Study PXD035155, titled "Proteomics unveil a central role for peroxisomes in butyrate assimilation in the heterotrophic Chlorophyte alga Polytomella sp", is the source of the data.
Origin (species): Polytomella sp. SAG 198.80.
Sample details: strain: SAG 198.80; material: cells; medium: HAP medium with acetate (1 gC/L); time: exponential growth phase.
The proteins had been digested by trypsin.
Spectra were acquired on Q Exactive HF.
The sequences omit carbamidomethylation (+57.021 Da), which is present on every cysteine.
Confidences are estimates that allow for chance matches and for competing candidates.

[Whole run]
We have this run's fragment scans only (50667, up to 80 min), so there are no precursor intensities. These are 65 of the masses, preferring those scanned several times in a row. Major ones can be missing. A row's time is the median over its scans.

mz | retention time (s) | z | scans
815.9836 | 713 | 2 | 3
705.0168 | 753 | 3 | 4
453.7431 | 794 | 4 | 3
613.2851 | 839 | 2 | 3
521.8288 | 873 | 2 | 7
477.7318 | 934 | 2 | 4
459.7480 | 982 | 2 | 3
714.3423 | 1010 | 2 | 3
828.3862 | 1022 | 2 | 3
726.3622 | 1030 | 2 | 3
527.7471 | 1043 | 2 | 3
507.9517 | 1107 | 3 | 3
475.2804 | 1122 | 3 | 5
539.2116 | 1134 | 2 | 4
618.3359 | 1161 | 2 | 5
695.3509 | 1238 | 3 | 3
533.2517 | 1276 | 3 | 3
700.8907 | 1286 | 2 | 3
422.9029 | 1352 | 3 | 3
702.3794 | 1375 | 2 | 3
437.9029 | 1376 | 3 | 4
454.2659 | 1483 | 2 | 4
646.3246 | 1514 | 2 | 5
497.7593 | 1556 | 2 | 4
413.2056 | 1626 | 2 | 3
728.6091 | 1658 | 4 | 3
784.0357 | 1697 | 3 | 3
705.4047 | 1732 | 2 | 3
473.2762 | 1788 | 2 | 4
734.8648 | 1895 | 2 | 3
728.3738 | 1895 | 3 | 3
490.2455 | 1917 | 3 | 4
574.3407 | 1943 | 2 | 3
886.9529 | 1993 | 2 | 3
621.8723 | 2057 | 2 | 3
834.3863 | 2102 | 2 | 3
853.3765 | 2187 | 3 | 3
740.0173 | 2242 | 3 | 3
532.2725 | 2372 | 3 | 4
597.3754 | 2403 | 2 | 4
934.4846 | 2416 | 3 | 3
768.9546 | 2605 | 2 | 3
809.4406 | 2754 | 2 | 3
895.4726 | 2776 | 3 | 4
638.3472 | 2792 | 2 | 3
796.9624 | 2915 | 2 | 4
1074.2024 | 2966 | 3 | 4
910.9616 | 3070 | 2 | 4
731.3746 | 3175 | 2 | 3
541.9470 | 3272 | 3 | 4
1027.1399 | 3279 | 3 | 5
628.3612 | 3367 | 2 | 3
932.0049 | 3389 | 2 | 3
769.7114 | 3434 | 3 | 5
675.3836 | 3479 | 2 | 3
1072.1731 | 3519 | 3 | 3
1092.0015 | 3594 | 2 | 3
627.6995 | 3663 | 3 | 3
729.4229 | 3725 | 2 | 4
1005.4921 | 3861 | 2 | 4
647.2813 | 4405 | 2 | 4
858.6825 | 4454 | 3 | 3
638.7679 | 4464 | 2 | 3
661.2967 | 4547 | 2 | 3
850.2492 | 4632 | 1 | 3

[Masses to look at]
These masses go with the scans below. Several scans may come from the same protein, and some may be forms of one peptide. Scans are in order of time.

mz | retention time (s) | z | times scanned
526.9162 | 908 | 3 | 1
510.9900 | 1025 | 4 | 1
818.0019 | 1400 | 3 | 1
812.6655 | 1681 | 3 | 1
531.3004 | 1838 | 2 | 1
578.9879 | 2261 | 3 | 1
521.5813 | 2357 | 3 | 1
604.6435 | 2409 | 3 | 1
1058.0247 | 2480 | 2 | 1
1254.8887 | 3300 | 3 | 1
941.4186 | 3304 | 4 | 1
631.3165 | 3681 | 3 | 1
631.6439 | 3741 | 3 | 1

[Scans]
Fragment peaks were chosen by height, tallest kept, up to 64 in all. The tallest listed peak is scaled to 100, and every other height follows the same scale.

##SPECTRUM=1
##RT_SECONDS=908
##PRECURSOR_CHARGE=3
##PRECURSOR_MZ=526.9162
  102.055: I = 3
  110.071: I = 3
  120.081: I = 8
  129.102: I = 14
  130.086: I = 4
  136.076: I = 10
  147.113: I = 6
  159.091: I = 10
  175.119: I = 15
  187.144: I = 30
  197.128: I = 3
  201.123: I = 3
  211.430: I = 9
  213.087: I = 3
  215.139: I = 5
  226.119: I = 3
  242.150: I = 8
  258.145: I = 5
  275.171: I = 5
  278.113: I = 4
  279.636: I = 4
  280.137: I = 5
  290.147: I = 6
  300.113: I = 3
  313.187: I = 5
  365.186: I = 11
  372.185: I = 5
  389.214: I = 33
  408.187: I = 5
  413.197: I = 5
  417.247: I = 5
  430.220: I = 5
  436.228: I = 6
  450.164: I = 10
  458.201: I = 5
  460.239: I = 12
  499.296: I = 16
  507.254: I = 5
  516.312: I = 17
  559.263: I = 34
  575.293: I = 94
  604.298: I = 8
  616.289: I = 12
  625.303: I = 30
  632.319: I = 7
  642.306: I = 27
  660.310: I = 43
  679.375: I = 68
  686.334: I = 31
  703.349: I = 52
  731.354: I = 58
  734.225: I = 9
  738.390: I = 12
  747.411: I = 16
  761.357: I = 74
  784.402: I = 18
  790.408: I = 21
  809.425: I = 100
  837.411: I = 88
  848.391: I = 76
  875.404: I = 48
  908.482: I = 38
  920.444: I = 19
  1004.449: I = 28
Top hit: CRLETASGEWVDR - firm
Labelled peaks:
m/z 575.293: y4
m/z 848.391: y7
m/z 761.357: y6
m/z 731.354: b6
m/z 875.404: b8
m/z 660.310: b5
m/z 559.263: b4
m/z 389.214: y3
m/z 686.334: y5-H2O
m/z 1004.449: b9
m/z 642.306: b5-H2O
m/z 175.119: y1
m/z 159.091: immonium W
m/z 632.319: a5
m/z 290.147: y2
m/z 413.197: b3-NH3
m/z 372.185: y3-NH3
m/z 280.137: b4^2
m/z 430.220: b3
m/z 279.636: y4-NH3^2
m/z 300.113: b2-NH3
m/z 102.055: immonium E

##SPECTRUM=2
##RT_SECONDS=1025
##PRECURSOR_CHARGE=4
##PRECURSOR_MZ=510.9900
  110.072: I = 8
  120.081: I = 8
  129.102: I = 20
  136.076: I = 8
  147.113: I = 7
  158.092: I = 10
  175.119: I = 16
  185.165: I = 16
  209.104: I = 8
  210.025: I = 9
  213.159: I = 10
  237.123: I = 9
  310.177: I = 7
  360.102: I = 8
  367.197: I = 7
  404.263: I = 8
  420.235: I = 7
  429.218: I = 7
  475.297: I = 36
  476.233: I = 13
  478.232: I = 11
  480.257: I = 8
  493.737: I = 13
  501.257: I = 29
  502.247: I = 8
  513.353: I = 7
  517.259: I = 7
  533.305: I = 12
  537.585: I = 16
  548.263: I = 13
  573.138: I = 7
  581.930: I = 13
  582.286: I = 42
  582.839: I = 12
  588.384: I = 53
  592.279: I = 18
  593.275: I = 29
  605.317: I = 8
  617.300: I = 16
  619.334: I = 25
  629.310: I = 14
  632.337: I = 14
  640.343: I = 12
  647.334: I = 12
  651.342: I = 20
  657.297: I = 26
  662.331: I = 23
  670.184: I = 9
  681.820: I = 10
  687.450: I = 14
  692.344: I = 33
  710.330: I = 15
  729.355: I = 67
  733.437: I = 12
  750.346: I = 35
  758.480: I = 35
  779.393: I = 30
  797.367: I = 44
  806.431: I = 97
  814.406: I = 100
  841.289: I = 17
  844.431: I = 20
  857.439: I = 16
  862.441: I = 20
Top hit: NAIDQHEGGFDKFSQGYK - firm
Labelled peaks:
m/z 729.355: y6
m/z 582.286: y5
m/z 750.346: y13^2
m/z 129.102: y1-H2O
m/z 617.300: y11^2
m/z 478.232: y4-NH3
m/z 681.820: y12^2
m/z 158.092: a2
m/z 120.081: immonium F
m/z 110.072: immonium H
m/z 136.076: immonium Y
m/z 147.113: y1
m/z 367.197: y3
m/z 310.177: y2

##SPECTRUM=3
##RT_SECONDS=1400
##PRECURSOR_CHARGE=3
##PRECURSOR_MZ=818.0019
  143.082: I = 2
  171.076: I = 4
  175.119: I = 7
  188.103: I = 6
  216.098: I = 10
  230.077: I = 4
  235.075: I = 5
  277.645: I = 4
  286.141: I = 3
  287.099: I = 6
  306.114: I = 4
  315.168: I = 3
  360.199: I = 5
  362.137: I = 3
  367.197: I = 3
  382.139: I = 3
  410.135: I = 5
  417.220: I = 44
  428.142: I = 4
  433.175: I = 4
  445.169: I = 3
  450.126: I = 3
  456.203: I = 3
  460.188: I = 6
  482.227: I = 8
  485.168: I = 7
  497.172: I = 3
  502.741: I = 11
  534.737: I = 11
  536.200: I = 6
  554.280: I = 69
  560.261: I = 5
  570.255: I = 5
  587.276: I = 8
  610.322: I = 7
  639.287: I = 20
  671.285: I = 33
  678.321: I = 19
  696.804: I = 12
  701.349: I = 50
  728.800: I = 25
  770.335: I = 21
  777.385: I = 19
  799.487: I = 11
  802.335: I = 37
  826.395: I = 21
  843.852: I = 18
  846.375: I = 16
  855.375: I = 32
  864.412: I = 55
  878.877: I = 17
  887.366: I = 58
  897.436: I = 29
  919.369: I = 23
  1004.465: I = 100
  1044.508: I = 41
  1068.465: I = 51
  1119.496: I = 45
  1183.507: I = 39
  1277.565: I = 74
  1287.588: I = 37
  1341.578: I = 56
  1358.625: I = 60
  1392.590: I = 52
Top hit: NTNDGISM[+15.9949]FDGTDGM[+15.9949]YFHGGQR - firm
Labelled peaks:
m/z 1004.465: y9-CH4SO
m/z 1277.565: y12-CH4SO
m/z 554.280: y5
m/z 887.366: y16-CH4SO^2
m/z 864.412: y7
m/z 1392.590: y13-CH4SO
m/z 1068.465: y9
m/z 701.349: y6
m/z 1119.496: y10-CH4SO
m/z 417.220: y4
m/z 1183.507: y10
m/z 802.335: y14^2
m/z 671.285: y12^2
m/z 728.800: y13^2
m/z 919.369: y16^2
m/z 770.335: y14-CH4SO^2
m/z 639.287: y12-CH4SO^2
m/z 696.804: y13-CH4SO^2
m/z 534.737: y9^2
m/z 502.741: y9-CH4SO^2
m/z 216.098: b2
m/z 175.119: y1
m/z 485.168: b5-NH3
m/z 287.099: int(NDG)
m/z 188.103: a2
m/z 360.199: y3
m/z 410.135: int(M[+15.9949]FD)
m/z 277.645: y5^2
m/z 428.142: b4-NH3
m/z 497.172: int(SM[+15.9949]FD)
m/z 445.169: b4
m/z 286.141: int(DGI)

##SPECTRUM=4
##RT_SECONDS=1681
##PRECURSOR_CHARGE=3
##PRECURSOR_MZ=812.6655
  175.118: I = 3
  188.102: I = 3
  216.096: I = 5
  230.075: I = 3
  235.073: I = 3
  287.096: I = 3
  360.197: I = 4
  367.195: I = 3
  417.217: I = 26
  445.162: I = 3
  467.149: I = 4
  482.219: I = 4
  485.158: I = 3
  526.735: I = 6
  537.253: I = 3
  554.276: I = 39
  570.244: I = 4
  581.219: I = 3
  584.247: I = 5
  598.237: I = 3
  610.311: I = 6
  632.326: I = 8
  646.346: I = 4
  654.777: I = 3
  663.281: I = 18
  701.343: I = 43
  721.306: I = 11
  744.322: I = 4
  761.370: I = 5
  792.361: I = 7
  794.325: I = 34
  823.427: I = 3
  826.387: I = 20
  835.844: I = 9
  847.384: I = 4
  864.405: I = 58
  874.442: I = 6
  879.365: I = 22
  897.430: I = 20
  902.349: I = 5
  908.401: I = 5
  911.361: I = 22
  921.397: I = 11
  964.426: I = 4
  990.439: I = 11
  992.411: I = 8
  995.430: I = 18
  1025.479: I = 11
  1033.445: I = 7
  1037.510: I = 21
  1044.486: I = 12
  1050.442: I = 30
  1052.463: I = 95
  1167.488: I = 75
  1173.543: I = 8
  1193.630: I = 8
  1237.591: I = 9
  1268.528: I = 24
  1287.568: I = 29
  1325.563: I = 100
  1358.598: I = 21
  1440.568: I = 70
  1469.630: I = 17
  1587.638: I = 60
Against scan 3, the neutral mass is about 16.01 Da lighter. Recurring here: that scan's b2, b4, y1, y3, y4, y5, y6 and y7. Shifted by that mass, divided by the ion's charge: scan 3's y9 to 1052.463, y9^2 to 526.735, y10 to 1167.488, y12^2 to 663.281, y14^2 to 794.325.
Top hit: NTNDGISM[+15.9949]FDGTDGMYFHGGQR - firm
Labelled peaks:
m/z 1325.563: y12
m/z 1052.463: y9
m/z 1167.488: y10
m/z 1440.568: y13
m/z 1587.638: y14
m/z 864.405: y7
m/z 701.343: y6
m/z 554.276: y5
m/z 794.325: y14^2
m/z 417.217: y4
m/z 1268.528: y11
m/z 911.361: y16^2
m/z 879.365: y16-CH4SO^2
m/z 995.430: y8
m/z 663.281: y12^2
m/z 526.735: y9^2
m/z 584.247: y10^2
m/z 216.096: b2
m/z 902.349: y16-H2O^2
m/z 360.197: y3
m/z 847.384: y7-NH3
m/z 537.253: y5-NH3
m/z 654.777: y12-NH3^2
m/z 230.075: int(ND)
m/z 598.237: b6-NH3
m/z 287.096: int(NDG)
m/z 235.073: int(SM[+15.9949])
m/z 485.158: b5-NH3
m/z 175.118: y1
m/z 188.102: a2
m/z 445.162: b4

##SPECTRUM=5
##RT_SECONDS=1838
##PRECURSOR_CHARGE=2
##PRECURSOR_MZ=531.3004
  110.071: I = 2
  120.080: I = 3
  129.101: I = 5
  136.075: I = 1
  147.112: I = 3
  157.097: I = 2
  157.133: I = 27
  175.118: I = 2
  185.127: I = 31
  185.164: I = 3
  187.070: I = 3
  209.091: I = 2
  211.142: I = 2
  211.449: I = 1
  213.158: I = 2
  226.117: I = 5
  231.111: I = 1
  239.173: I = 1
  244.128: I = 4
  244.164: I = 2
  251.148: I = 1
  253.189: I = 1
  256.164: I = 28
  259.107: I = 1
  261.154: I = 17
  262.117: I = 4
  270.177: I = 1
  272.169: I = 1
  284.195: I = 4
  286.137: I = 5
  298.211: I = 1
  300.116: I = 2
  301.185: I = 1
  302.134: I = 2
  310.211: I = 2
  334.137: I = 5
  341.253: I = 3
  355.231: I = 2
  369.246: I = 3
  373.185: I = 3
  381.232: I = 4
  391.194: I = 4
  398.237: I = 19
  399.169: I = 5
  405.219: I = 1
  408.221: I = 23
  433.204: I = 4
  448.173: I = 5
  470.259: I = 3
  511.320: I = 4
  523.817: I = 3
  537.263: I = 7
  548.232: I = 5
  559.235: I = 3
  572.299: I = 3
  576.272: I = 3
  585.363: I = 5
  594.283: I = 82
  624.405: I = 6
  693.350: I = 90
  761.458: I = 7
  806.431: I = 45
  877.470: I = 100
Top hit: ALALVGEFNK - firm
Labelled peaks:
m/z 877.470: y8
m/z 693.350: y6
m/z 594.283: y5
m/z 806.431: y7
m/z 185.127: b2
m/z 256.164: b3
m/z 157.133: a2
m/z 408.221: y3
m/z 261.154: y2
m/z 537.263: y4
m/z 129.101: y1-H2O
m/z 334.137: int(GEF)
m/z 286.137: int(VGE)
m/z 262.117: int(FN)
m/z 244.128: y2-NH3
m/z 391.194: y3-NH3
m/z 284.195: int(ALV)
m/z 433.204: int(VGEF)
m/z 576.272: y5-H2O
m/z 120.080: immonium F
m/z 341.253: a4
m/z 187.070: int(GE)
m/z 369.246: b4
m/z 147.112: y1
m/z 185.164: int(LV-CO)
m/z 157.097: int(VG)
m/z 213.158: int(LV)
m/z 270.177: int(LVG)
m/z 298.211: int(LAL)

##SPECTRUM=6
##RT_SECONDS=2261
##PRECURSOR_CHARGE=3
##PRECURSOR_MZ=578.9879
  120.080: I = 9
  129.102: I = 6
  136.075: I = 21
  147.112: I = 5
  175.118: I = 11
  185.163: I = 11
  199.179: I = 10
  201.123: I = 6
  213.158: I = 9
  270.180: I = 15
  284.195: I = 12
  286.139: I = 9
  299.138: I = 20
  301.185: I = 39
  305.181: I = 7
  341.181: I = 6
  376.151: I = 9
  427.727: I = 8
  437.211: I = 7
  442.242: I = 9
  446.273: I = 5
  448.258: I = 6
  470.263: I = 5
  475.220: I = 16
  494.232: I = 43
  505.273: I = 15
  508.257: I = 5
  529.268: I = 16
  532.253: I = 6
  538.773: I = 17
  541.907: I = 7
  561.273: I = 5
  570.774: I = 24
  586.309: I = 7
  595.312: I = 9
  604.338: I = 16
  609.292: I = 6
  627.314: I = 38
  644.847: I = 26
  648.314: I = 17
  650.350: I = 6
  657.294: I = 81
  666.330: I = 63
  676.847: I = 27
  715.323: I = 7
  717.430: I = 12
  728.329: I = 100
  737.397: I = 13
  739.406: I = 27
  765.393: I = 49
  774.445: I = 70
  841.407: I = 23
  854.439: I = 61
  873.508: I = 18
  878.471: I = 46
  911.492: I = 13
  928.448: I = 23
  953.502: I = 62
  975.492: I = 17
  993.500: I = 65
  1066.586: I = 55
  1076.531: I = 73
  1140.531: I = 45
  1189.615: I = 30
Top hit: LGLVVLM[+15.9949]DIVHSHASK - firm
Labelled peaks:
m/z 993.500: y9
m/z 666.330: y6
m/z 765.393: y7
m/z 878.471: y8
m/z 1140.531: y10
m/z 627.314: y11^2
m/z 1189.615: y11-CH4SO
m/z 676.847: y12^2
m/z 644.847: y12-CH4SO^2
m/z 570.774: y10^2
m/z 648.314: y6-H2O
m/z 975.492: y9-H2O
m/z 538.773: y10-CH4SO^2
m/z 529.268: y5
m/z 475.220: int(VLM[+15.9949]D)
m/z 270.180: int(GLV)
m/z 284.195: b3
m/z 442.242: y4
m/z 595.312: y11-CH4SO^2
m/z 376.151: int(LM[+15.9949]D)
m/z 305.181: y3
m/z 129.102: y1-H2O
m/z 147.112: y1

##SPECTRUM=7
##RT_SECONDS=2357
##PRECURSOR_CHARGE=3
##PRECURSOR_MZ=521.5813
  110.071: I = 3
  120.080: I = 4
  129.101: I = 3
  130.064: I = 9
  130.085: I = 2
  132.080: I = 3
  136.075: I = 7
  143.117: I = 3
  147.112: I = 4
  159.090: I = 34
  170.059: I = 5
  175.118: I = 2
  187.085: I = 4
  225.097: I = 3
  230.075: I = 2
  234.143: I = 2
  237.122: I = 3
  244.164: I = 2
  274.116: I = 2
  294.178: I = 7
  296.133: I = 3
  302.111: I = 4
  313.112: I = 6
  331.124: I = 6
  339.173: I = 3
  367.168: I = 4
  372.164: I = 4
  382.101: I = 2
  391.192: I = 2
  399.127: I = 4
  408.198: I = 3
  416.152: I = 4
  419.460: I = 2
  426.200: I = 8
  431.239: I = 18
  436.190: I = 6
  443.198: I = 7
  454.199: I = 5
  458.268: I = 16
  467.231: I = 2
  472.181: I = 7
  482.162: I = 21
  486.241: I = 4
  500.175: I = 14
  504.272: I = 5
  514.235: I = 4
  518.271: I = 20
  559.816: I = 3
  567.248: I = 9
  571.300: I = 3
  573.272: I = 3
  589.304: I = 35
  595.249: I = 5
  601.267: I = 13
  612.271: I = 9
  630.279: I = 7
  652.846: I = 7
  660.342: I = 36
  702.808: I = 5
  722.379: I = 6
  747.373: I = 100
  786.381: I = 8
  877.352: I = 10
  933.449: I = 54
Top hit: WDNTLWSAASHFK - firm
Labelled peaks:
m/z 747.373: y7
m/z 933.449: y8
m/z 660.342: y6
m/z 589.304: y5
m/z 159.090: immonium W
m/z 518.271: y4
m/z 431.239: y3
m/z 500.175: b4-NH3
m/z 612.271: b5-H2O
m/z 630.279: b5
m/z 443.198: int(ASHF)
m/z 294.178: y2
m/z 331.124: int(DNT)
m/z 313.112: int(DNT-H2O)
m/z 416.152: b3
m/z 302.111: b2
m/z 399.127: b3-NH3
m/z 120.080: immonium F
m/z 367.168: int(AASH)
m/z 372.164: int(SHF)
m/z 147.112: y1
m/z 571.300: y5-H2O
m/z 296.133: int(ASH)
m/z 225.097: int(SH)
m/z 129.101: y1-H2O
m/z 110.071: immonium H
m/z 230.075: int(DN)
m/z 467.231: y8^2
m/z 130.085: y1-NH3
m/z 274.116: a2

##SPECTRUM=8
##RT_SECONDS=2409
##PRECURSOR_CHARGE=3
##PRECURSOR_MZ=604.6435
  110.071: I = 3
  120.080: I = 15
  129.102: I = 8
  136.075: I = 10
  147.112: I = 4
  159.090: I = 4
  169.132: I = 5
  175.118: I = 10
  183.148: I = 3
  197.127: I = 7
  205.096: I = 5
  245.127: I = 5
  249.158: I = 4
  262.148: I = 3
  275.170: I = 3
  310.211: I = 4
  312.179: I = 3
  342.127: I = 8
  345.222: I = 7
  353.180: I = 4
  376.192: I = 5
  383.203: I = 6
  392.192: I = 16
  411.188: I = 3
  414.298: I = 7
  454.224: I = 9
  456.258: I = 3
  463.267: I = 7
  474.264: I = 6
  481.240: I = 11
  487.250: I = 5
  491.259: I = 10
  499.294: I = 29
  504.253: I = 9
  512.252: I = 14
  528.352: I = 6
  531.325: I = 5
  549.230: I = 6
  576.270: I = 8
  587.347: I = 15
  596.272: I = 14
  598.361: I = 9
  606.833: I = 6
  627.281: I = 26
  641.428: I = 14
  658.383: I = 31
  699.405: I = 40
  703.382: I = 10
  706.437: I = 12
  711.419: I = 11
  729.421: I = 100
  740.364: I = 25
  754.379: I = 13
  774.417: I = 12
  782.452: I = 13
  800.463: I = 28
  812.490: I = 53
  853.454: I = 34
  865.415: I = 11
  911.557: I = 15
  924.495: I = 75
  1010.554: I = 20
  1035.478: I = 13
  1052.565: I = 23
Top hit: FGTPDELKALIDEAHR - firm
Labelled peaks:
m/z 924.495: y8
m/z 853.454: y7
m/z 627.281: y5
m/z 740.364: y6
m/z 1052.565: y9
m/z 120.080: immonium F
m/z 512.252: y4
m/z 175.118: y1
m/z 454.224: y8-NH3^2
m/z 342.127: int(PDE)
m/z 205.096: b2
m/z 312.179: y2
m/z 110.071: immonium H

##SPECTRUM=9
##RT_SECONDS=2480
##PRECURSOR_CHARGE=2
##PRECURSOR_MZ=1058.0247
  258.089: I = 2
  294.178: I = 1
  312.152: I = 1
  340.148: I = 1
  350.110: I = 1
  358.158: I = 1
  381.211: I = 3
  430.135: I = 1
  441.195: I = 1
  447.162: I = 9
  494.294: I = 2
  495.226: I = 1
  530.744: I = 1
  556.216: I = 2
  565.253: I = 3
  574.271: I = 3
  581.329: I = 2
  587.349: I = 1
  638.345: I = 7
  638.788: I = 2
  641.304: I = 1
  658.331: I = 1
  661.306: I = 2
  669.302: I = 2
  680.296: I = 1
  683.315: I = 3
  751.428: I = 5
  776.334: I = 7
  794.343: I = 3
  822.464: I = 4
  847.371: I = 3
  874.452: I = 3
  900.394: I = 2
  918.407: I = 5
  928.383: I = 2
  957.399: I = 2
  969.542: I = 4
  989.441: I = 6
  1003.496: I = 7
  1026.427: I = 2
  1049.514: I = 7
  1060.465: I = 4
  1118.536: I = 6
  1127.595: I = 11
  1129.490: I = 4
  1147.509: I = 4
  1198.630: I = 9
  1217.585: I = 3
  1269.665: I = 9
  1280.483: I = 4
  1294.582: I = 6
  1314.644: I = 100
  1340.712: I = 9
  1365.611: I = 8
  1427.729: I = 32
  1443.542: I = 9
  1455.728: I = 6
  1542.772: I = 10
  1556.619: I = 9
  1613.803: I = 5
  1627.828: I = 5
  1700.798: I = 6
Top hit: EEVESILPVDESAEAEVIR selected as M+1 - firm
Labelled peaks:
m/z 1314.644: y12
m/z 1427.729: y13
m/z 1003.496: y9
m/z 1118.536: y10
m/z 1627.828: y15
m/z 874.452: y8
m/z 1217.585: y11
m/z 556.216: b5-H2O
m/z 669.302: b6-H2O
m/z 441.195: int(PVDE)
m/z 340.148: b3-H2O
m/z 358.158: b3
m/z 587.349: y5
m/z 312.152: int(PVD)

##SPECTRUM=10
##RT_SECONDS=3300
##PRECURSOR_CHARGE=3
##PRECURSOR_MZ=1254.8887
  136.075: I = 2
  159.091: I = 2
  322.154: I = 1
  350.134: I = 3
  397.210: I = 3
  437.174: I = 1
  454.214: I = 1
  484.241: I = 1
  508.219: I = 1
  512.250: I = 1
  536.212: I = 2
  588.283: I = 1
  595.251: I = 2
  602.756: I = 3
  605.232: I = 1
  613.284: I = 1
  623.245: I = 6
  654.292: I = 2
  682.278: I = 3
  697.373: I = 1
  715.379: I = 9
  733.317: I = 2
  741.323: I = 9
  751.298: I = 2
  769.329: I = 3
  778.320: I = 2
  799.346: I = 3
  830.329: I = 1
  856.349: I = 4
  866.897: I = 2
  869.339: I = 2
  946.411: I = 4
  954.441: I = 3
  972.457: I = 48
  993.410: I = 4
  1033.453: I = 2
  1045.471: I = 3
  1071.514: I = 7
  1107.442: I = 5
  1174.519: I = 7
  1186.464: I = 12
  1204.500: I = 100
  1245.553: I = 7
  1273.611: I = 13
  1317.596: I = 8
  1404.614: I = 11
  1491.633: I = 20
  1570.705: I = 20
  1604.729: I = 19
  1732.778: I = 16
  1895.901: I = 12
Top hit: ADYWSPGIESEGEFVEAYGALSSIPNHDGTECFK - good
Labelled peaks:
m/z 1204.500: y10
m/z 1570.705: y29^2
m/z 1491.633: y13
m/z 1604.729: y14
m/z 1732.778: y16
m/z 1404.614: y12
m/z 741.323: y6
m/z 1317.596: y11
m/z 623.245: b5
m/z 1107.442: y9
m/z 993.410: y8
m/z 856.349: y7
m/z 350.134: b3
m/z 602.756: y10^2
m/z 397.210: int(PGIE)
m/z 536.212: b4
m/z 595.251: a5
m/z 136.075: immonium Y
m/z 159.091: immonium W
m/z 866.897: y16^2
m/z 613.284: int(PGIESE)
m/z 454.214: y3
m/z 484.241: int(PGIES)
m/z 508.219: a4
m/z 605.232: b5-H2O

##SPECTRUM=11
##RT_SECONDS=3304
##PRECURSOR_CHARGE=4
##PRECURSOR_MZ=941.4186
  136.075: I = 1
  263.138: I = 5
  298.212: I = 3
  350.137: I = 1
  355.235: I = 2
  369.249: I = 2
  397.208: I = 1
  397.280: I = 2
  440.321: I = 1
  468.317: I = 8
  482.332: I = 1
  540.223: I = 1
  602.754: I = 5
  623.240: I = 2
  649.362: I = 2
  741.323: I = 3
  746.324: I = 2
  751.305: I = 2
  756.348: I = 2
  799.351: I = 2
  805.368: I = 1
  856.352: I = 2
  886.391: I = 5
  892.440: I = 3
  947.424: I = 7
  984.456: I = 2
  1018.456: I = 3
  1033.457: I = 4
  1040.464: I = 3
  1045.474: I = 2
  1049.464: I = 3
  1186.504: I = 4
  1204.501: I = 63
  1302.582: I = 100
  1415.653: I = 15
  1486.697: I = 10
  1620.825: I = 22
The same neutral mass as scan 10, in a different charge state and at about the same time. Shared peaks include scan 10's b3, b5, y6, y7, y10 and y10^2.
Top hit: ADYWSPGIESEGEFVEAYGALSSIPNHDGTECFK - tentative
Labelled peaks:
m/z 1204.501: y10
m/z 886.391: y24^3
m/z 602.754: y10^2
m/z 1186.504: y10-H2O
m/z 741.323: y6
m/z 746.324: y13^2
m/z 623.240: b5
m/z 856.352: y7
m/z 136.075: immonium Y
m/z 350.137: b3
m/z 397.208: int(PGIE)

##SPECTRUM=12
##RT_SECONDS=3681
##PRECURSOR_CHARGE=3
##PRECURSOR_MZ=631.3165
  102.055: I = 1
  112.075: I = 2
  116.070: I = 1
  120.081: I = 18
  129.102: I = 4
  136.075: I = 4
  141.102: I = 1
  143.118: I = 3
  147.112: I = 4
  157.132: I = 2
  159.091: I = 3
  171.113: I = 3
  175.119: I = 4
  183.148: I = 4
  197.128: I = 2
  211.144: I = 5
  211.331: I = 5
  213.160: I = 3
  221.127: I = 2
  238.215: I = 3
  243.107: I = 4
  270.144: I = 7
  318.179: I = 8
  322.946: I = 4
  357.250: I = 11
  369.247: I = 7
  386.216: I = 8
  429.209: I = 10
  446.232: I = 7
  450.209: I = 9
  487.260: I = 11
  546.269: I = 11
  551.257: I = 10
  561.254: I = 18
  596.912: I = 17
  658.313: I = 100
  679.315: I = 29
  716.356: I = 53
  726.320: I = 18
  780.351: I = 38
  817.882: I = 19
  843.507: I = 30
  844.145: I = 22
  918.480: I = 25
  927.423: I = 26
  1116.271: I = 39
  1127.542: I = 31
Top hit: NQFGVWELFLPDQNGK - firm
Labelled peaks:
m/z 658.313: y6
m/z 918.480: y8
m/z 120.081: immonium F
m/z 561.254: y5
m/z 546.269: b5
m/z 429.209: y4-NH3
m/z 318.179: y3
m/z 446.232: y4
m/z 243.107: b2
m/z 147.112: y1
m/z 129.102: y1-H2O
m/z 159.091: immonium W
m/z 102.055: immonium E

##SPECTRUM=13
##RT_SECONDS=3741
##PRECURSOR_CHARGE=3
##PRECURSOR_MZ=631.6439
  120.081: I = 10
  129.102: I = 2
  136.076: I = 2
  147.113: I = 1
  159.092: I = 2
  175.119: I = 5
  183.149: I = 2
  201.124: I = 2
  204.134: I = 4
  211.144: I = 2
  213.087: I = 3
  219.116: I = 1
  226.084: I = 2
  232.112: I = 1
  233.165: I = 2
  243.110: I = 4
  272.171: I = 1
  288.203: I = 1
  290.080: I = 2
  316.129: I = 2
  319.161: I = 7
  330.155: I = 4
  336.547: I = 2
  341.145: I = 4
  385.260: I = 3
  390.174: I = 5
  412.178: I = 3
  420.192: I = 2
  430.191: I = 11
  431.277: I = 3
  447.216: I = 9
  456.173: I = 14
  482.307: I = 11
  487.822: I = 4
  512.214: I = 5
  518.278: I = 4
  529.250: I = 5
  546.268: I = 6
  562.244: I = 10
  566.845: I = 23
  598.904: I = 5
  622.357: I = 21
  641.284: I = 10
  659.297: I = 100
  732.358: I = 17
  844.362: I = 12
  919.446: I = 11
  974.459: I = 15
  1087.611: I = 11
Relative to scan 12, this peptide measures about 0.98 Da heavier. Recurring here: scan 12's b2, b5 and y1. Shifted by that mass: scan 12's y3 to 319.161, y4 to 447.216, y5 to 562.244, y6 to 659.297, y8 to 919.446.
Top hit: NQFGVWELFLPDQN[+0.9840]GK - firm
Labelled peaks:
m/z 659.297: y6
m/z 732.358: b6
m/z 974.459: b8
m/z 456.173: int(PDQN[+0.9840])
m/z 844.362: b7-NH3
m/z 919.446: y8
m/z 430.191: y4-NH3
m/z 641.284: y6-H2O
m/z 120.081: immonium F
m/z 562.244: y5
m/z 447.216: y4
m/z 319.161: y3
m/z 546.268: b5
m/z 529.250: b5-NH3
m/z 390.174: b3
m/z 341.145: int(PDQ)
m/z 243.110: b2
m/z 330.155: y6^2
m/z 204.134: y2
m/z 213.087: int(PD)
m/z 316.129: int(WE)
m/z 159.092: immonium W
m/z 129.102: y1-H2O
m/z 183.149: int(LP-CO)
m/z 226.084: b2-NH3
m/z 211.144: int(LP)
m/z 147.113: y1

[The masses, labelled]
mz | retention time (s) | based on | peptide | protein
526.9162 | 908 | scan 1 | CRLETASGEWVDR | 1,4-alpha-glucan branching enzyme (A0A7S0YKA0)
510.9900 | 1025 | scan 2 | NAIDQHEGGFDKFSQGYK | 1,4-alpha-glucan branching enzyme (A0A7S0YKA0)
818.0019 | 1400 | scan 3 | NTNDGISM[+15.9949]FDGTDGM[+15.9949]YFHGGQR | 1,4-alpha-glucan branching enzyme (A0A7S0YKA0)
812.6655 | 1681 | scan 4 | NTNDGISM[+15.9949]FDGTDGMYFHGGQR | 1,4-alpha-glucan branching enzyme (A0A7S0YKA0)
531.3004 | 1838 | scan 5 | ALALVGEFNK | 1,4-alpha-glucan branching enzyme (A0A7S0YKA0)
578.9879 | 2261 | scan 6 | LGLVVLM[+15.9949]DIVHSHASK | 1,4-alpha-glucan branching enzyme (A0A7S0YKA0)
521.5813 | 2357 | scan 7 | WDNTLWSAASHFK | 1,4-alpha-glucan branching enzyme (A0A7S0YKA0)
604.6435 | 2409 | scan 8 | FGTPDELKALIDEAHR | 1,4-alpha-glucan branching enzyme (A0A7S0YKA0)
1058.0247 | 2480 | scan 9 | EEVESILPVDESAEAEVIR selected as M+1 | 1,4-alpha-glucan branching enzyme (A0A7S0YKA0)
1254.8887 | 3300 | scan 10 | ADYWSPGIESEGEFVEAYGALSSIPNHDGTECFK | 1,4-alpha-glucan branching enzyme (A0A7S0YKA0)
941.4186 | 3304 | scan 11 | ADYWSPGIESEGEFVEAYGALSSIPNHDGTECFK (uncertain) | 1,4-alpha-glucan branching enzyme (A0A7S0YKA0), if the peptide is right
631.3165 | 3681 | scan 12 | NQFGVWELFLPDQNGK | 1,4-alpha-glucan branching enzyme (A0A7S0YKA0)
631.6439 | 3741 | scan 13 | NQFGVWELFLPDQN[+0.9840]GK | 1,4-alpha-glucan branching enzyme (A0A7S0YKA0)

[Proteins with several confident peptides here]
- Scans 1, 2, 3, 4, 5, 6, 7, 8, 9, 10, 12 and 13: 10 peptides of 1,4-alpha-glucan branching enzyme (PPAR00522_LOCUS14959, A0A7S0YKA0, Polytomella parva). These scans cover residues 94-112, 155-201, 212-229, 255-264, 276-291, 302-314 and 432-485 of its 911 residues. Scan 11 may belong here too.